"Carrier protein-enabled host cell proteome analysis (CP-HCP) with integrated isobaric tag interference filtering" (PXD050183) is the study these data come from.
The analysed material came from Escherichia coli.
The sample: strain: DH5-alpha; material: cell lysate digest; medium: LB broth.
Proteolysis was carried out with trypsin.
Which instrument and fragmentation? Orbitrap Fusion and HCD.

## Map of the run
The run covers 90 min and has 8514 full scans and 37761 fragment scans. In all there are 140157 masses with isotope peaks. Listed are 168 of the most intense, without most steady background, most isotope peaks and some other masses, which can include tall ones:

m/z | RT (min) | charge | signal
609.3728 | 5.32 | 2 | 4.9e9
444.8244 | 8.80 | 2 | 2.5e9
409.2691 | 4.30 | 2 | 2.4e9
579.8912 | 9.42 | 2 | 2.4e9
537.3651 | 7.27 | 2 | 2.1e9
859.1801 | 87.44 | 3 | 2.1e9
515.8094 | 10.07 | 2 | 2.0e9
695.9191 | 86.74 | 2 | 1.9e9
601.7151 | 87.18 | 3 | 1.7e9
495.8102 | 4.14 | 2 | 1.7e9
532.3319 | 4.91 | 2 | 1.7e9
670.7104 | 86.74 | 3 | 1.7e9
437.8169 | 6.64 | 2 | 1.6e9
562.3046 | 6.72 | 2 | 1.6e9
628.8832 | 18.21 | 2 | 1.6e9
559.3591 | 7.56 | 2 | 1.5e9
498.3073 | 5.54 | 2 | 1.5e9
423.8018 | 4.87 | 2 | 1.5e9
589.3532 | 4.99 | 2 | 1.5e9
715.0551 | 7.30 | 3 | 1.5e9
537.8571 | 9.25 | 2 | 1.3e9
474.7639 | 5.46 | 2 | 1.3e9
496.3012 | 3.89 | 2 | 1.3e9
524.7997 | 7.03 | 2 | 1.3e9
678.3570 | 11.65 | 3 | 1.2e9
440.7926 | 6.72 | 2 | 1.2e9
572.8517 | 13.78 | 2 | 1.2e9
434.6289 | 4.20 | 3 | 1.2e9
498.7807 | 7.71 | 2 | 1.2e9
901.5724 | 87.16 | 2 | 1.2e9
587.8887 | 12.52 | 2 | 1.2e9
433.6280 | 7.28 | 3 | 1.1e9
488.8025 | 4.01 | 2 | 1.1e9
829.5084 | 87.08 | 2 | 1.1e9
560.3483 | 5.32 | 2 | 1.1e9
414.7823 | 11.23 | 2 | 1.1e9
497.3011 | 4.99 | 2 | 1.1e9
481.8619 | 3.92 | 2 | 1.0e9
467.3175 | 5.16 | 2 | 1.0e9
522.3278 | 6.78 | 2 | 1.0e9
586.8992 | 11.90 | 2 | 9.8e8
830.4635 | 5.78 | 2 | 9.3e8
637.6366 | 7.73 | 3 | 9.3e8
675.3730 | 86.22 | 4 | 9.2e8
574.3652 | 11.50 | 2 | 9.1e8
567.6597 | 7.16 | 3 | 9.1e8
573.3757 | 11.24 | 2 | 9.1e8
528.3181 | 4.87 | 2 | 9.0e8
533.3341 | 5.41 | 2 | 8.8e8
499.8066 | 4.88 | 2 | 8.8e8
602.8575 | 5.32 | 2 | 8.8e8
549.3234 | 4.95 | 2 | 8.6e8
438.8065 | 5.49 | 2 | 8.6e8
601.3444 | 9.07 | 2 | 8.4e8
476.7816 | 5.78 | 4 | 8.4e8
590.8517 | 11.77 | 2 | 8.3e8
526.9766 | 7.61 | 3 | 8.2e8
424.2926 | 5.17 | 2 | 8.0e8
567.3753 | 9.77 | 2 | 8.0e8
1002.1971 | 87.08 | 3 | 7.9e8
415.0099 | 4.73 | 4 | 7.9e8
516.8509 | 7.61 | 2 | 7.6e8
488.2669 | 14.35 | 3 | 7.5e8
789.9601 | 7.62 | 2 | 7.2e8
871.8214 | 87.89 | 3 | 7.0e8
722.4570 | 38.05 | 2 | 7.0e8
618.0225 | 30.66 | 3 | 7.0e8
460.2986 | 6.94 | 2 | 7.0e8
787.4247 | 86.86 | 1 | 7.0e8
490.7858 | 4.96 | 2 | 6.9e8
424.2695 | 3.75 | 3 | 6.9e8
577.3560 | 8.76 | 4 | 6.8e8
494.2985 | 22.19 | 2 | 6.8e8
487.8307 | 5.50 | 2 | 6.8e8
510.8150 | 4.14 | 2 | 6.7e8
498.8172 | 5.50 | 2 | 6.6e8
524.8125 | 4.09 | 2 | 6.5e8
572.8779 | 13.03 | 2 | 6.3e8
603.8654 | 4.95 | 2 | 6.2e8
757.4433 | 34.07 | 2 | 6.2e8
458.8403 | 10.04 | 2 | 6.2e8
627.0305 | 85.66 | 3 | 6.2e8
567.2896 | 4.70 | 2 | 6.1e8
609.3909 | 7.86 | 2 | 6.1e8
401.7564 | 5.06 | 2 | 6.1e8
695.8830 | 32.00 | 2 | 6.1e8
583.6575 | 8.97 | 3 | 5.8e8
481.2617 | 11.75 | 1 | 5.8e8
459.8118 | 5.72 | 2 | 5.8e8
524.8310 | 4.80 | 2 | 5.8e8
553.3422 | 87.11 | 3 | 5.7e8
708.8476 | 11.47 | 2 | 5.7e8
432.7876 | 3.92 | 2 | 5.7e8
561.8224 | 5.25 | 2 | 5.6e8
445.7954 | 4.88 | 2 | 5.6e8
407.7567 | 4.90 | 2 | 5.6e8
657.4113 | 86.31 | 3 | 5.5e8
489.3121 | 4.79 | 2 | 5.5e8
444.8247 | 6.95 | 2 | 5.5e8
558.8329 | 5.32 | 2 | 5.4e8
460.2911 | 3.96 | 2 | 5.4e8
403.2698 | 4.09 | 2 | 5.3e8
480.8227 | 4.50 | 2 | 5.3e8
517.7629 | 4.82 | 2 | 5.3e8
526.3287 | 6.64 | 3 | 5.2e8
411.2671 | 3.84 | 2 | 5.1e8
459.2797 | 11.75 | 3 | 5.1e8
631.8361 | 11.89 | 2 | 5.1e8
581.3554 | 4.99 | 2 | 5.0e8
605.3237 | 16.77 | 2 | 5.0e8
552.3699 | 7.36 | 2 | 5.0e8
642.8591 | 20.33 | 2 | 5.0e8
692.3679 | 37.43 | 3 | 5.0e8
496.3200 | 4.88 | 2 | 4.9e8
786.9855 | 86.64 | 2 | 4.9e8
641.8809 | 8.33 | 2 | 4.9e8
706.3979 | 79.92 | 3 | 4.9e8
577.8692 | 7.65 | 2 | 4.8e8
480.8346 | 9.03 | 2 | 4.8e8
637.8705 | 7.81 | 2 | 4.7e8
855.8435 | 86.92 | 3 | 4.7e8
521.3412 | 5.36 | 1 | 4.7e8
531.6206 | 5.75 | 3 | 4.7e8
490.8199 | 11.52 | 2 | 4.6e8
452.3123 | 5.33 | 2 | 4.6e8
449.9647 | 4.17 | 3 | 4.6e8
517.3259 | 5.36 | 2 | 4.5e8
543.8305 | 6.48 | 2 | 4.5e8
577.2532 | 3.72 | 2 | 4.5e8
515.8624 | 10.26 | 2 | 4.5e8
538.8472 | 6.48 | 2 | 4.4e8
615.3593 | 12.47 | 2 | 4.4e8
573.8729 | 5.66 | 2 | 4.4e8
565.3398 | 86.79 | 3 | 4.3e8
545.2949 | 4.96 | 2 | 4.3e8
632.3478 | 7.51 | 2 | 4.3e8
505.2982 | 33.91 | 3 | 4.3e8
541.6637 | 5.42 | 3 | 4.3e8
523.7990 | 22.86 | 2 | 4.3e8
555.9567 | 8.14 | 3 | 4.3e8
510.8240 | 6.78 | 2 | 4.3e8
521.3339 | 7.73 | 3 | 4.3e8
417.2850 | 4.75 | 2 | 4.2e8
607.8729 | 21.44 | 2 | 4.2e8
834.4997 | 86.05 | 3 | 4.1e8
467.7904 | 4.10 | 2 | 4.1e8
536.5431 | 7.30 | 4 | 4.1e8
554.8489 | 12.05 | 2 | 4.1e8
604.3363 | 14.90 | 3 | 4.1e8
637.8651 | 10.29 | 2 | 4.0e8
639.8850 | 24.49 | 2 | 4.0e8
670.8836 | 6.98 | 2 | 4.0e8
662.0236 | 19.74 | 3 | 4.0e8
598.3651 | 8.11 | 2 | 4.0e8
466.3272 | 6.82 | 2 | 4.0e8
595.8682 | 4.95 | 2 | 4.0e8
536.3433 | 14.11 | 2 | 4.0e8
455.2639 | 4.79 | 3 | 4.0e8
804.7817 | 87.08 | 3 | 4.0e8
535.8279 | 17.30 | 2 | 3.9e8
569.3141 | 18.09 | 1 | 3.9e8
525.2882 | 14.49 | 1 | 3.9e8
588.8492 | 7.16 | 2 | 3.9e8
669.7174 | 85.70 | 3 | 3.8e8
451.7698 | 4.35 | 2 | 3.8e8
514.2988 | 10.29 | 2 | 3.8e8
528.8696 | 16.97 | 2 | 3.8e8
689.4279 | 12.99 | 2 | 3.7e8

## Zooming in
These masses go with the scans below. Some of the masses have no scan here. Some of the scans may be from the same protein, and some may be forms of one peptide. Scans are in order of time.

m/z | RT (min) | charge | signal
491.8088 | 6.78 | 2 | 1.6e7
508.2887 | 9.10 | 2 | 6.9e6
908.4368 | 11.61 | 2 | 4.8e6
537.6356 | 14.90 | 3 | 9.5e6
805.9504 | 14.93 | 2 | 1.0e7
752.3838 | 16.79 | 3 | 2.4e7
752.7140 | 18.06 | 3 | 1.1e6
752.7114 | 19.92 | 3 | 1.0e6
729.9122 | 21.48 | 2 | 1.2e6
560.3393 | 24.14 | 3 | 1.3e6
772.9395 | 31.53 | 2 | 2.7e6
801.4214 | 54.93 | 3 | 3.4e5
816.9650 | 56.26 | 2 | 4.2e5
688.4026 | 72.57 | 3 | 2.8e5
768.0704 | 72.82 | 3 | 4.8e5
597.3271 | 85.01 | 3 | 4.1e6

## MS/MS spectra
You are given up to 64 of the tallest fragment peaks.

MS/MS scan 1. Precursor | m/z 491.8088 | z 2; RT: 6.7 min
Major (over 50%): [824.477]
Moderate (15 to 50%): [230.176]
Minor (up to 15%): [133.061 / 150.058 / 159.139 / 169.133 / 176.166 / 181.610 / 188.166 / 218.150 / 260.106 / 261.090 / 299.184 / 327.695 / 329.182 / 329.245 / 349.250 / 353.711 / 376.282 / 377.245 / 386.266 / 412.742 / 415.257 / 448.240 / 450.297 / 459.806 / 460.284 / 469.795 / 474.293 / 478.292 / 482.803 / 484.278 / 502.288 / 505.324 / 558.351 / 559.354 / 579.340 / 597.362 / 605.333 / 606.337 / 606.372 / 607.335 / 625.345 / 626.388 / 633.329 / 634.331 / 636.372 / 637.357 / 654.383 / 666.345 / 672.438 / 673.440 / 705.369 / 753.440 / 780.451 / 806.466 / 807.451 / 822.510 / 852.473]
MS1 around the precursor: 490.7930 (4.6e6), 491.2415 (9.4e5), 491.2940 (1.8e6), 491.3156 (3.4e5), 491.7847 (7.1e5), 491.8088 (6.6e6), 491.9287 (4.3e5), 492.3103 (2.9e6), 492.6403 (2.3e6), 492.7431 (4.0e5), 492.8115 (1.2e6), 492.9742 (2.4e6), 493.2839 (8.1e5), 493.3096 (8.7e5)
Ranked matches: no confident match

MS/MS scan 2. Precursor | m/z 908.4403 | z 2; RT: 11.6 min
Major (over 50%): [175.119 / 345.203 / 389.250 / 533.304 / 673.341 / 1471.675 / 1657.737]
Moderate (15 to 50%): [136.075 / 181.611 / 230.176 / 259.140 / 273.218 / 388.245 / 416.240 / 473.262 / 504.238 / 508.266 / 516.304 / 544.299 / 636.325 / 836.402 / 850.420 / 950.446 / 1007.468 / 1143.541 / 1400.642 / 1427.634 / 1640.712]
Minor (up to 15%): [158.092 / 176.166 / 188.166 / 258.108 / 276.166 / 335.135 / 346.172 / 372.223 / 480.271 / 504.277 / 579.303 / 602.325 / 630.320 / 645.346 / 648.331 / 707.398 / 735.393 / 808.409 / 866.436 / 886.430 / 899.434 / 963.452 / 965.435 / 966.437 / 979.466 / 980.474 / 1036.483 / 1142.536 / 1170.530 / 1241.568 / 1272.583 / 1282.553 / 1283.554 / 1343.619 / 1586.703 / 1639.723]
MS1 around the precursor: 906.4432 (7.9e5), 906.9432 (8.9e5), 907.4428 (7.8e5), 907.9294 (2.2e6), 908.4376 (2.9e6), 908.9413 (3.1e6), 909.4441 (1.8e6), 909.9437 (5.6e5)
Ranked matches:
1) (tmt)-DAGAEYNGYAADLTR (prob. 0.99)
Labelled peaks: 175.119 (y1 +R); 276.166 (y2 +T); 389.250 (y3 +L); 504.277 (y4 +D); 866.436 (y8); 980.474 (y9 +N); 1143.541 (y10 +Y); 1272.583 (y11 +E); 1343.619 (y12 +A); 1400.642 (y13 +G); 1471.675 (y14 +A); 345.203 (b1 +(tmt)-D); 416.240 (b2 +A); 473.262 (b3 +G); 544.299 (b4 +A); 673.341 (b5 +E); 836.402 (b6 +Y); 950.446 (b7 +N); 1007.468 (b8 +G); 1170.530 (b9 +Y); 1241.568 (b10 +A); 1427.634 (b12 +AD); 158.092 (y1-NH3); 259.140 (y2-NH3); 372.223 (y3-NH3); 963.452 (y9-NH3); 388.245 (a2); 645.346 (a5); 808.409 (a6); 979.466 (a8); 1142.536 (a9); 899.434 (prec-H2O++); 258.108 (int GAE); 335.135 (int YNG); 136.075 (imm. Y)

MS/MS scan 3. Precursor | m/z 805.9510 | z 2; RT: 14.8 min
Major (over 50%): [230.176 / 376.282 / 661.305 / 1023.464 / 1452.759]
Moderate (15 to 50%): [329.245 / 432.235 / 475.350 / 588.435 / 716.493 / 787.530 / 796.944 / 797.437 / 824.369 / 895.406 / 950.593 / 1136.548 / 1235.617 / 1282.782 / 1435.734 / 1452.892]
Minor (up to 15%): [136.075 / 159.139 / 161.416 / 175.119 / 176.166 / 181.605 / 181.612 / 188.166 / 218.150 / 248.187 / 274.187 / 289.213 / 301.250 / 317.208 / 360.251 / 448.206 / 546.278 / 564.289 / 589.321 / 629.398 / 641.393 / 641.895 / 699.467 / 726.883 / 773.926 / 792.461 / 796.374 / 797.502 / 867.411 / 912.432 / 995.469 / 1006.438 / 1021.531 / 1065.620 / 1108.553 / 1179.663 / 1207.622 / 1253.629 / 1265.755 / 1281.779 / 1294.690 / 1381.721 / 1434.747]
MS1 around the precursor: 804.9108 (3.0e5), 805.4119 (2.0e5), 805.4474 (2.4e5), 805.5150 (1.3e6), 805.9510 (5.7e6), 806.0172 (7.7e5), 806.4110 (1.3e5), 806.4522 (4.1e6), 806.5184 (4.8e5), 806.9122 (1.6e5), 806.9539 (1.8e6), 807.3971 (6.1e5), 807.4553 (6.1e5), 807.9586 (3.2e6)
Ranked matches:
1) (tmt)-SDNDYAQLVK(tmt) (prob. 0.99)
Labelled peaks: 376.282 (y1 +K(tmt)); 475.350 (y2 +V); 588.435 (y3 +L); 716.493 (y4 +Q); 787.530 (y5 +A); 950.593 (y6 +Y); 1065.620 (y7 +D); 1179.663 (y8 +N); 1294.690 (y9 +D); 317.208 (b1 +(tmt)-S); 432.235 (b2 +D); 546.278 (b3 +N); 661.305 (b4 +D); 824.369 (b5 +Y); 895.406 (b6 +A); 1023.464 (b7 +Q); 1136.548 (b8 +L); 1235.617 (b9 +V); 699.467 (y4-NH3); 1006.438 (b7-NH3); 289.213 (a1); 796.374 (a5); 867.411 (a6); 995.469 (a7); 1108.553 (a8); 1207.622 (a9); 796.944 (prec-H2O++); 797.437 (prec-NH3++); 136.075 (imm. Y)

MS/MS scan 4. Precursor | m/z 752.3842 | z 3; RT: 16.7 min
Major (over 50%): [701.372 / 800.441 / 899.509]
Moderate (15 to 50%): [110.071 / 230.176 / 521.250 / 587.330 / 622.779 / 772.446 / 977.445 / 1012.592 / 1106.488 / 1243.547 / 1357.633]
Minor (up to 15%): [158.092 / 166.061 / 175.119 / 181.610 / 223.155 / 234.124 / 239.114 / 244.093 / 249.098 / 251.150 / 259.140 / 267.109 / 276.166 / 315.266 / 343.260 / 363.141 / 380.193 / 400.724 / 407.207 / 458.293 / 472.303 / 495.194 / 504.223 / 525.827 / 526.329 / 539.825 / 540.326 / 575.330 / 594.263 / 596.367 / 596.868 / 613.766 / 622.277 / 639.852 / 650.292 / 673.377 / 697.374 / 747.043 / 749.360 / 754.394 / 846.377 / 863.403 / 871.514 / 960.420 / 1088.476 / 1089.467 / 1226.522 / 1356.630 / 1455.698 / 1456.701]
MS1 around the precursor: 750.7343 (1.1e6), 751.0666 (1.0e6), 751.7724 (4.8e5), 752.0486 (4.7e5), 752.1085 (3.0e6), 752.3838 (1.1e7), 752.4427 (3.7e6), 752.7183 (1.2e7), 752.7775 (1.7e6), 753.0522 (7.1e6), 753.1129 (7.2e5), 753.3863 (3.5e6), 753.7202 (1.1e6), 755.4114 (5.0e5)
Ranked matches:
1) (tmt)-IEDNVVIHENNVENMTR (prob. 0.99)
Labelled peaks: 175.119 (y1 +R); 276.166 (y2 +T); 407.207 (y3 +M); 521.250 (y4 +N); 650.292 (y5 +E); 749.360 (y6 +V); 863.403 (y7 +N); 977.445 (y8 +N); 1106.488 (y9 +E); 1243.547 (y10 +H); 622.277 (y10++); 1356.630 (y11 +I); 1455.698 (y12 +V); 701.372 (b4); 800.441 (b5 +V); 899.509 (b6 +V); 1012.592 (b7 +I); 575.330 (b8++ +H); 639.852 (b9++ +E); 158.092 (y1-NH3); 259.140 (y2-NH3); 504.223 (y4-NH3); 846.377 (y7-NH3); 960.420 (y8-NH3); 1088.476 (y9-H2O); 1089.467 (y9-NH3); 1226.522 (y10-NH3); 613.766 (y10-NH3++); 871.514 (a6); 223.155 (int IH-CO); 239.114 (int HE-CO); 244.093 (int EN); 249.098 (int HE-H2O); 251.150 (int IH); 267.109 (int HE); 380.193 (int IHE); 495.194 (int HENN); 110.071 (imm. H); 622.779 (y10++ M+1); 1357.633 (y11 M+1); 1456.701 (y12 M+1)

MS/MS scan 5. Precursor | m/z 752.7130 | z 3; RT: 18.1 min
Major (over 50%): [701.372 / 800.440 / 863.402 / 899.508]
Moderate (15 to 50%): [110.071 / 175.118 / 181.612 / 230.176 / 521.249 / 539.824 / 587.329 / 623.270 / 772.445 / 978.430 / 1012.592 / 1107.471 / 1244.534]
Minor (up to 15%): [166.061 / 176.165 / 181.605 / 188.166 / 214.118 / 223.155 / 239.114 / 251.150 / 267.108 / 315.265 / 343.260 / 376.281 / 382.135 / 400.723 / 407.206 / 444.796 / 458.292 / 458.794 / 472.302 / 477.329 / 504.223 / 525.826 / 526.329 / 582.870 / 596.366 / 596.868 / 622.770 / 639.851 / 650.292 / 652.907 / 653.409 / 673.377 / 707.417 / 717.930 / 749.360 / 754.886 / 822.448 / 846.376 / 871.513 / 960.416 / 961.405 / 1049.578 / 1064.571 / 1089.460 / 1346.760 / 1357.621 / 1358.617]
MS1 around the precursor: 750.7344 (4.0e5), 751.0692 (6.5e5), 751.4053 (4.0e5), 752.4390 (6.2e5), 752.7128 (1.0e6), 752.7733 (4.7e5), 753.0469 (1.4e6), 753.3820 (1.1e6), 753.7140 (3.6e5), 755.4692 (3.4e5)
Against scan 4, the neutral mass is about 0.99 Da heavier. Shared peaks include that scan's b7, b9++, y1, y3, y4, y5, y6 and y7. Shifted by that mass, divided by the ion's charge: scan 4's y8 to 978.430, y9 to 1107.471, y10 to 1244.534, y10++ to 622.770, y11 to 1357.621.
Ranked matches:
1) (tmt)-IEDNVVIHEN(deam)NVENMTR (prob. 0.99)
Labelled peaks: 175.118 (y1 +R); 407.206 (y3 +MT); 521.249 (y4 +N); 650.292 (y5 +E); 749.360 (y6 +V); 863.402 (y7 +N); 978.430 (y8 +N(deam)); 1107.471 (y9 +E); 1244.534 (y10 +H); 622.770 (y10++); 1357.621 (y11 +I); 343.260 (b1 +(tmt)-I); 472.302 (b2 +E); 587.329 (b3 +D); 701.372 (b4 +N); 800.440 (b5 +V); 899.508 (b6 +V); 1012.592 (b7 +I); 639.851 (b9++ +HE); 504.223 (y4-NH3); 846.376 (y7-NH3); 960.416 (y8-H2O); 961.405 (y8-NH3); 1089.460 (y9-H2O); 315.265 (a1); 673.377 (a4); 772.445 (a5); 871.513 (a6); 214.118 (int NV); 223.155 (int IH-CO); 239.114 (int HE-CO); 251.150 (int IH); 267.108 (int HE); 382.135 (int HEN(deam)); 110.071 (imm. H); 623.270 (y10++ M+1); 1358.617 (y11 M+1)

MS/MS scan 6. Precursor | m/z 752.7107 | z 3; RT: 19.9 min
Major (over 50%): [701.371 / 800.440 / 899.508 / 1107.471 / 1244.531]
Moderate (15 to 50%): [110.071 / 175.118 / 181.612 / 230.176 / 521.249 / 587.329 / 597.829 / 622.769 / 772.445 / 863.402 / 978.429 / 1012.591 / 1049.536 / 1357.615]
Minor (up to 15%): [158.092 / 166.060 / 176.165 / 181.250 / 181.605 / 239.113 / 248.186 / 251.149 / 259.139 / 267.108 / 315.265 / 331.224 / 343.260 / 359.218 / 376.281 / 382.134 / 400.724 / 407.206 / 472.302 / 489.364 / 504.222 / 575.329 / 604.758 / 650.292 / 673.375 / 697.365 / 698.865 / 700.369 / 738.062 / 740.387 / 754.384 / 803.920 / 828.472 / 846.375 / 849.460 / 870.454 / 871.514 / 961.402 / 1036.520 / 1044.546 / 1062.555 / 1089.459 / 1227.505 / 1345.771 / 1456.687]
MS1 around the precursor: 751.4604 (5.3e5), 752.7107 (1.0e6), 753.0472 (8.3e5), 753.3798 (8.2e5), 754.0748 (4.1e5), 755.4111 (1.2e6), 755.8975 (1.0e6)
Same precursor as scan 5, but 2 min later. The peaks in common include that scan's y4, y5, y7, y8, y9, y10, y10++ and y11.
Ranked matches:
1) (tmt)-IEDNVVIHEN(deam)NVENMTR (prob. 0.99)
Labelled peaks: 175.118 (y1 +R); 407.206 (y3 +MT); 521.249 (y4 +N); 650.292 (y5 +E); 863.402 (y7 +NV); 978.429 (y8 +N(deam)); 1107.471 (y9 +E); 1244.531 (y10 +H); 622.769 (y10++); 1357.615 (y11 +I); 1456.687 (y12 +V); 343.260 (b1 +(tmt)-I); 472.302 (b2 +E); 587.329 (b3 +D); 701.371 (b4 +N); 800.440 (b5 +V); 899.508 (b6 +V); 1012.591 (b7 +I); 575.329 (b8++ +H); 697.365 (b10++ +EN(deam)); 754.384 (b11++ +N); 803.920 (b12++ +V); 158.092 (y1-NH3); 259.139 (y2-NH3); 504.222 (y4-NH3); 846.375 (y7-NH3); 961.402 (y8-NH3); 1089.459 (y9-H2O); 1227.505 (y10-NH3); 315.265 (a1); 673.375 (a4); 772.445 (a5); 871.514 (a6); 239.113 (int HE-CO); 251.149 (int IH); 267.108 (int HE); 382.134 (int HEN(deam)); 110.071 (imm. H)

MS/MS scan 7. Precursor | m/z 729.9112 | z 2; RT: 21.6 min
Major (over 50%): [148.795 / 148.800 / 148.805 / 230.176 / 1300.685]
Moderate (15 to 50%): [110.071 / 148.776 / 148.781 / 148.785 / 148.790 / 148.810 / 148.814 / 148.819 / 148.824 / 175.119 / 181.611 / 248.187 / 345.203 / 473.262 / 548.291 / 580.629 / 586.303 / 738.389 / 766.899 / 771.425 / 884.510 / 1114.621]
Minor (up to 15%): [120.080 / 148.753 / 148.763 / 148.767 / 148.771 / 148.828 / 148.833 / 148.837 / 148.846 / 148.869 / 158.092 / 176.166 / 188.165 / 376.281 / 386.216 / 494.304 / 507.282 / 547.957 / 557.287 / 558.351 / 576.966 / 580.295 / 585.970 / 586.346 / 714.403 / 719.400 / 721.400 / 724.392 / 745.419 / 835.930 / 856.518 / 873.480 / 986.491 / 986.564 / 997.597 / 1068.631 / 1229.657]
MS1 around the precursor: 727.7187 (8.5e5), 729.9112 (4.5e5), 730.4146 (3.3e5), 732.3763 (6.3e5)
Ranked matches:
1) (tmt)-DQLQGILASER (prob. 0.99)
Labelled peaks: 175.119 (y1 +R); 745.419 (y7); 873.480 (y8 +Q); 986.564 (y9 +L); 1114.621 (y10 +Q); 345.203 (b1 +(tmt)-D); 473.262 (b2 +Q); 586.346 (b3 +L); 714.403 (b4 +Q); 771.425 (b5 +G); 884.510 (b6 +I); 997.597 (b7 +L); 1068.631 (b8 +A); 158.092 (y1-NH3); 558.351 (a3); 856.518 (a6); 721.400 (prec-NH3++)

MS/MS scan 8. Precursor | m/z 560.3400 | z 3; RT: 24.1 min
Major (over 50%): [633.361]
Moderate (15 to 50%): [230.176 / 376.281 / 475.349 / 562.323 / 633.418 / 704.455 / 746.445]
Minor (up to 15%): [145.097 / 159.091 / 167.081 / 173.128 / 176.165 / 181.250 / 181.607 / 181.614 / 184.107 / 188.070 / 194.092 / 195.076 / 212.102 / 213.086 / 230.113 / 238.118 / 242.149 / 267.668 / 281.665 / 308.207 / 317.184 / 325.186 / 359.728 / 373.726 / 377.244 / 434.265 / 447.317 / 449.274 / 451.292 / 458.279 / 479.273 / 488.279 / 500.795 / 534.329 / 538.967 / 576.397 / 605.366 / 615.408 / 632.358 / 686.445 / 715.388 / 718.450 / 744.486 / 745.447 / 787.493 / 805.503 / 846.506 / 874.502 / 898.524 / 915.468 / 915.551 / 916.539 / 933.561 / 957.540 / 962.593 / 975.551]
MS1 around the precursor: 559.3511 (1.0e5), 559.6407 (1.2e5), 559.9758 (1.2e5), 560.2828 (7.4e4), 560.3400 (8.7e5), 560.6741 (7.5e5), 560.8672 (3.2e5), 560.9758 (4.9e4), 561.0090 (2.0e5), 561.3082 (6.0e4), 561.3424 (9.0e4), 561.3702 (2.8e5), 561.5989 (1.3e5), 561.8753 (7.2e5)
Ranked matches:
1) (tmt)-FGQAIQTAGTVK(tmt) (prob. 0.99)
Labelled peaks: 376.281 (y1 +K(tmt)); 475.349 (y2 +V); 576.397 (y3 +T); 633.418 (y4 +G); 704.455 (y5 +A); 805.503 (y6 +T); 933.561 (y7 +Q); 377.244 (b1 +(tmt)-F); 434.265 (b2 +G); 562.323 (b3 +Q); 633.361 (b4 +A); 746.445 (b5 +I); 874.502 (b6 +Q); 975.551 (b7 +T); 615.408 (y4-H2O); 308.207 (y4-H2O++); 686.445 (y5-H2O); 787.493 (y6-H2O); 915.551 (y7-H2O); 916.539 (y7-NH3); 458.279 (y7-H2O++); 957.540 (b7-H2O); 534.329 (a3); 605.366 (a4); 718.450 (a5); 846.506 (a6)

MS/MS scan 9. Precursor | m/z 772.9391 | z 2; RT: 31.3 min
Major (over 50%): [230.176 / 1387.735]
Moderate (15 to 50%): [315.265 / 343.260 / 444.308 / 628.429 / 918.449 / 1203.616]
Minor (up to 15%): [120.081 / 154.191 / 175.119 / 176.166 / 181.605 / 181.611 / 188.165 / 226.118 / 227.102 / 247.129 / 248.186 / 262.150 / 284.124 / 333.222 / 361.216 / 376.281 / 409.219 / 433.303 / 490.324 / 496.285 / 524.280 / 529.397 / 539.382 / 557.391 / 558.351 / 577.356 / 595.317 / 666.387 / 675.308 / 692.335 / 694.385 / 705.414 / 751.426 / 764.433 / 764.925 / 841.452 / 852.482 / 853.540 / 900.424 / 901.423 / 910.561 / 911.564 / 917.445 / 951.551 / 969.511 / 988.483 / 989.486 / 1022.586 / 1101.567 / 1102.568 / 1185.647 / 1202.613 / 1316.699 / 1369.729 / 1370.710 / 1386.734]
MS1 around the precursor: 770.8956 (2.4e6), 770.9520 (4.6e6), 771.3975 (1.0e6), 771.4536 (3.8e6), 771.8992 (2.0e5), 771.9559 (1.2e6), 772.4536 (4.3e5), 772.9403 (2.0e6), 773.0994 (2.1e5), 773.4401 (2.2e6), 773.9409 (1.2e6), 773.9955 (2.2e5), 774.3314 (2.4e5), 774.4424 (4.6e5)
Ranked matches:
1) (tmt)-ITIAPQGPEFSR (prob. 0.99)
Labelled peaks: 175.119 (y1 +R); 262.150 (y2 +S); 409.219 (y3 +F); 692.335 (y6 +GPE); 917.445 (y8 +PQ); 988.483 (y9 +A); 1101.567 (y10 +I); 1202.613 (y11 +T); 444.308 (b2 +(tmt)-IT); 557.391 (b3 +I); 628.429 (b4 +A); 853.540 (b6 +PQ); 910.561 (b7 +G); 675.308 (y6-NH3); 900.424 (y8-NH3); 539.382 (b3-H2O); 529.397 (a3); 284.124 (int GPE); 120.081 (imm. F)

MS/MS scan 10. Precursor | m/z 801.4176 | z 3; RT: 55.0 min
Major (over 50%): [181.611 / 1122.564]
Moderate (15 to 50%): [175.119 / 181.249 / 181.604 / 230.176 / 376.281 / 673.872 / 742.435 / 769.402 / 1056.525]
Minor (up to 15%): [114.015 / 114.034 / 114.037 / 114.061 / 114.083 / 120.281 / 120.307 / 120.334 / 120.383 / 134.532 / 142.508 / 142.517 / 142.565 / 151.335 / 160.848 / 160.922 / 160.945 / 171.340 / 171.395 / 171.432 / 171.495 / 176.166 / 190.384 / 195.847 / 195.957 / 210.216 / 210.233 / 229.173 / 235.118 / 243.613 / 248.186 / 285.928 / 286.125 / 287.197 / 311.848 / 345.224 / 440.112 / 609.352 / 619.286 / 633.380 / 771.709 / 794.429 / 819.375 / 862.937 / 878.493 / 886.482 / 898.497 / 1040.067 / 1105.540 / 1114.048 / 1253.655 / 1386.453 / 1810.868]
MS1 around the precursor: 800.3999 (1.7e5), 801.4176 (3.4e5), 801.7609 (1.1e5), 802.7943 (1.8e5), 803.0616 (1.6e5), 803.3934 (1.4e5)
Ranked matches:
1) (tmt)-GFSATTFDELQK(tmt)PMSER (prob. 0.60)
2) something else (prob. 0.40)
Labelled peaks: 175.119 (y1 +R); 619.286 (y5); 609.352 (y8++ +LQK(tmt)); 673.872 (y9++ +E); 287.197 (b1 +(tmt)-G); 794.429 (b6); 1056.525 (b8 +FD)

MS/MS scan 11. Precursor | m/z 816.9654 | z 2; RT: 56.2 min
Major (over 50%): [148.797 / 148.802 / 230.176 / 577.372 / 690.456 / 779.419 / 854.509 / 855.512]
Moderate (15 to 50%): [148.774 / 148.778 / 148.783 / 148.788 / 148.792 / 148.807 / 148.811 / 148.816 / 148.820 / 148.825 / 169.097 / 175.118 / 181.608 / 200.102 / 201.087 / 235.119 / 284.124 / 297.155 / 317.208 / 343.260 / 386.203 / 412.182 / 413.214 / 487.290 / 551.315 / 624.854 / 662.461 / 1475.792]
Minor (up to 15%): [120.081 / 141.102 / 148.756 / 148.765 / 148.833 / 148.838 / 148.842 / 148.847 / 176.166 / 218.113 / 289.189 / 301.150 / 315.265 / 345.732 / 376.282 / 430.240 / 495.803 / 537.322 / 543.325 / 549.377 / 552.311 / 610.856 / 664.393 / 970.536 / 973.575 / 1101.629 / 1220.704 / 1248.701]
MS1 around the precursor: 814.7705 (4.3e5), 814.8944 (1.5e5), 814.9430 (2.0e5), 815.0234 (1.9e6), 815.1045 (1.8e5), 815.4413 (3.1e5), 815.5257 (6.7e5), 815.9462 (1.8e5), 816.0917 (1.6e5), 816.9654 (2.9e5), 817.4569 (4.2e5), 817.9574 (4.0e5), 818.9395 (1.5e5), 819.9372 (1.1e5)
Ranked matches:
1) (tmt)-SYAIDPITLPSAR (prob. 0.90)
Labelled peaks: 175.118 (y1 +R); 430.240 (y4 +PSA); 543.325 (y5 +L); 854.509 (y8 +PIT); 317.208 (b1 +(tmt)-S); 664.393 (b4 +YAI); 779.419 (b5 +D); 413.214 (y4-NH3)

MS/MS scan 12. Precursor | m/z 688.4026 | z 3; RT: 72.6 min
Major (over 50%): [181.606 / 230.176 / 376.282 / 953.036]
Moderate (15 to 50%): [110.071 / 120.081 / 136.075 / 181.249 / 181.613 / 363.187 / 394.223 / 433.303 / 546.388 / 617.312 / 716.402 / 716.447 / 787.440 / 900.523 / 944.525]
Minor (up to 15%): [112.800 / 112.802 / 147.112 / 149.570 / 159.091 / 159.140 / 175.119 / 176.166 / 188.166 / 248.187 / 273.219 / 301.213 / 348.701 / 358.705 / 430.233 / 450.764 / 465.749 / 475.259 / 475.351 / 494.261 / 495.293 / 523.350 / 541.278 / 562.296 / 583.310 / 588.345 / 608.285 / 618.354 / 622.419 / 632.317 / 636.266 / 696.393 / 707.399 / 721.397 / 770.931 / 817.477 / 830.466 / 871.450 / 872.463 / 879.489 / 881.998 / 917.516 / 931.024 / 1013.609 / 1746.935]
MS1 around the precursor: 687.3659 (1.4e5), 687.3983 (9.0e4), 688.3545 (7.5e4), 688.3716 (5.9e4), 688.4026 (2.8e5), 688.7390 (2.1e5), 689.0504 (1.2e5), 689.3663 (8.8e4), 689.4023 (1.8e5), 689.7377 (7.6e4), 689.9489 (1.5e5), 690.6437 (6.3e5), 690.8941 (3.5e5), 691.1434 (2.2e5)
Ranked matches:
1) (tmt)-ASEDK(tmt)FTGFVFK(tmt) (prob. 0.99)
Labelled peaks: 376.282 (y1 +K(tmt)); 523.350 (y2 +F); 622.419 (y3 +V); 716.447 (y8++); 881.998 (y11++ +SED); 301.213 (b1 +(tmt)-A); 632.317 (b4 +SED); 495.293 (b5++ +K(tmt)); 721.397 (b9++); 770.931 (b10++ +V); 273.219 (a1); 120.081 (imm. F)

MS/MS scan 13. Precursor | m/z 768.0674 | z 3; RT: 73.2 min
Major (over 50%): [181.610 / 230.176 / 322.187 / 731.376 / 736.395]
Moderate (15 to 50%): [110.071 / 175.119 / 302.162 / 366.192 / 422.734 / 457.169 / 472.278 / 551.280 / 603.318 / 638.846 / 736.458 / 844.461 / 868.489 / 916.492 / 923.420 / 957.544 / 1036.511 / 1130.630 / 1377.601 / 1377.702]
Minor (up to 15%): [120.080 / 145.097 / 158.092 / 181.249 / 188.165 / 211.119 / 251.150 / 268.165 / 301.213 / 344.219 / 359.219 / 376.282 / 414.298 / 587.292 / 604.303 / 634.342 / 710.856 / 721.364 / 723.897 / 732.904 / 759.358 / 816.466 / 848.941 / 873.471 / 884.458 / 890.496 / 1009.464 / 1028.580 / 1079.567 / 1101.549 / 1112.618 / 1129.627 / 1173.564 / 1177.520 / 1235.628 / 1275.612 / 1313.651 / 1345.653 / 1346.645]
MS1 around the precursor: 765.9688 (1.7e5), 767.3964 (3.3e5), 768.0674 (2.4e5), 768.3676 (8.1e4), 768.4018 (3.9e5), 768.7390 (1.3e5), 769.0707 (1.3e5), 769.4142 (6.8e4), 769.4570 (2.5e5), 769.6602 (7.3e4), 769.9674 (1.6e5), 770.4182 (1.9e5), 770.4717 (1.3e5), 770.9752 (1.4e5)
Ranked matches:
1) (tmt)-GQGMQILATHLSDNAVDFR (prob. 0.99)
Labelled peaks: 175.119 (y1 +R); 322.187 (y2 +F); 721.364 (y6); 923.420 (y8 +SD); 1036.511 (y9 +L); 1173.564 (y10 +H); 587.292 (y10++); 1345.653 (y12 +AT); 472.278 (b3 +(tmt)-GQG); 603.318 (b4 +M); 731.376 (b5 +Q); 844.461 (b6 +I); 957.544 (b7 +L); 1028.580 (b8 +A); 1129.627 (b9 +T); 158.092 (y1-NH3); 1112.618 (b9-NH3); 816.466 (a6); 110.071 (imm. H); 120.080 (imm. F); 1130.630 (b9 M+1)

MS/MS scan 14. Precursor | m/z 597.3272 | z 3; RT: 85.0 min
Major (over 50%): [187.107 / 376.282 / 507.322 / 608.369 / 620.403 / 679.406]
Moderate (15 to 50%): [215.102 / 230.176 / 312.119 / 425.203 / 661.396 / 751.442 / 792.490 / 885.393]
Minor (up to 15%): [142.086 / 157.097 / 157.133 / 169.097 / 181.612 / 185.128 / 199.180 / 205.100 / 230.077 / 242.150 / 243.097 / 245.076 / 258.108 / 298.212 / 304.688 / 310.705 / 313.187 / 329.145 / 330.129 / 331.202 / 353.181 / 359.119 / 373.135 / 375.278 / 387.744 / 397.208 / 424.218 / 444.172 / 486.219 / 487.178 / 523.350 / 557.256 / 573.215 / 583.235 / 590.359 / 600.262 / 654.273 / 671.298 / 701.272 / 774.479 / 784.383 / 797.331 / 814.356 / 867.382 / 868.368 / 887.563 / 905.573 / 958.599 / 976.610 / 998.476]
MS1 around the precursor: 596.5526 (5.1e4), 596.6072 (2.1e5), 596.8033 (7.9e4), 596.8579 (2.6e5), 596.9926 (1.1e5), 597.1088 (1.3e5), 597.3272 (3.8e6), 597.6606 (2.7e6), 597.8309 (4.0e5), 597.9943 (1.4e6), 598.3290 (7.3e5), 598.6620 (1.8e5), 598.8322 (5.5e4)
Ranked matches:
1) DVNDEQLALIATMK(tmt) (prob. 0.99)
Labelled peaks: 376.282 (y1 +K(tmt)); 507.322 (y2 +M); 608.369 (y3 +T); 304.688 (y3++); 679.406 (y4 +A); 792.490 (y5 +I); 905.573 (y6 +L); 976.610 (y7 +A); 215.102 (b2 +DV); 329.145 (b3 +N); 444.172 (b4 +D); 573.215 (b5 +E); 701.272 (b6 +Q); 814.356 (b7 +L); 885.393 (b8 +A); 998.476 (b9 +L); 590.359 (y3-H2O); 661.396 (y4-H2O); 331.202 (y4-H2O++); 774.479 (y5-H2O); 387.744 (y5-H2O++); 887.563 (y6-H2O); 958.599 (y7-H2O); 312.119 (b3-NH3); 797.331 (b7-NH3); 867.382 (b8-H2O); 868.368 (b8-NH3); 187.107 (a2); 157.133 (int LA-CO); 185.128 (int LA); 230.077 (int ND); 242.150 (int QL); 245.076 (int DE); 258.108 (int EQ); 298.212 (int LAL); 313.187 (int QLA); 359.119 (int NDE); 373.135 (int DEQ); 486.219 (int DEQL); 487.178 (int NDEQ)

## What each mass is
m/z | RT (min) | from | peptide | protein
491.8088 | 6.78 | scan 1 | unassigned | -
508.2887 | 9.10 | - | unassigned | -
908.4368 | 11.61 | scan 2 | (tmt)-DAGAEYNGYAADLTR | pepQ
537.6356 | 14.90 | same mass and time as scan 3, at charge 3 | (tmt)-SDNDYAQLVK(tmt) | pepQ
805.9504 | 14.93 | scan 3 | (tmt)-SDNDYAQLVK(tmt) | pepQ
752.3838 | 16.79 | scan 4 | (tmt)-IEDNVVIHENNVENMTR | pepQ
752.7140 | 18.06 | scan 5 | (tmt)-IEDNVVIHEN(deam)NVENMTR | pepQ
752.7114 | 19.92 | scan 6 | (tmt)-IEDNVVIHEN(deam)NVENMTR | pepQ
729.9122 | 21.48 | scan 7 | (tmt)-DQLQGILASER | parC
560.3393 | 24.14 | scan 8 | (tmt)-FGQAIQTAGTVK(tmt) | prfC
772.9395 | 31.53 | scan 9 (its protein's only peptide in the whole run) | (tmt)-ITIAPQGPEFSR | ydhF (rests on one peptide)
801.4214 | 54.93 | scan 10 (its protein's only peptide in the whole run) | (tmt)-GFSATTFDELQK(tmt)PMSER (uncertain) | ygiS, if the peptide is right (rests on one peptide)
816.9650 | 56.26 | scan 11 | (tmt)-SYAIDPITLPSAR | parC
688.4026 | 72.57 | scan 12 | (tmt)-ASEDK(tmt)FTGFVFK(tmt) | prfC
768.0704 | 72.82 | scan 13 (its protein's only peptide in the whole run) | (tmt)-GQGMQILATHLSDNAVDFR | trmH (rests on one peptide)
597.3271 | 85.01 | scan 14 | DVNDEQLALIATMK(tmt) | pepQ

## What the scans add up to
- Scans 2, 3, 4, 5, 6 and 14: 4 peptides of Xaa-Pro dipeptidase (pepQ, Q8X8I1). These scans cover residues 246-260, 266-289 and 422-438 of its 443 residues.
- Scans 7 and 11: 2 peptides of DNA topoisomerase 4 subunit A (parC, P0AFI3). These scans cover residues 445-455 and 552-564 of its 752 residues.
- Scans 8 and 12: 2 peptides of Peptide chain release factor 3 (prfC, P0A7I6). These scans cover residues 36-47 and 291-302 of its 529 residues.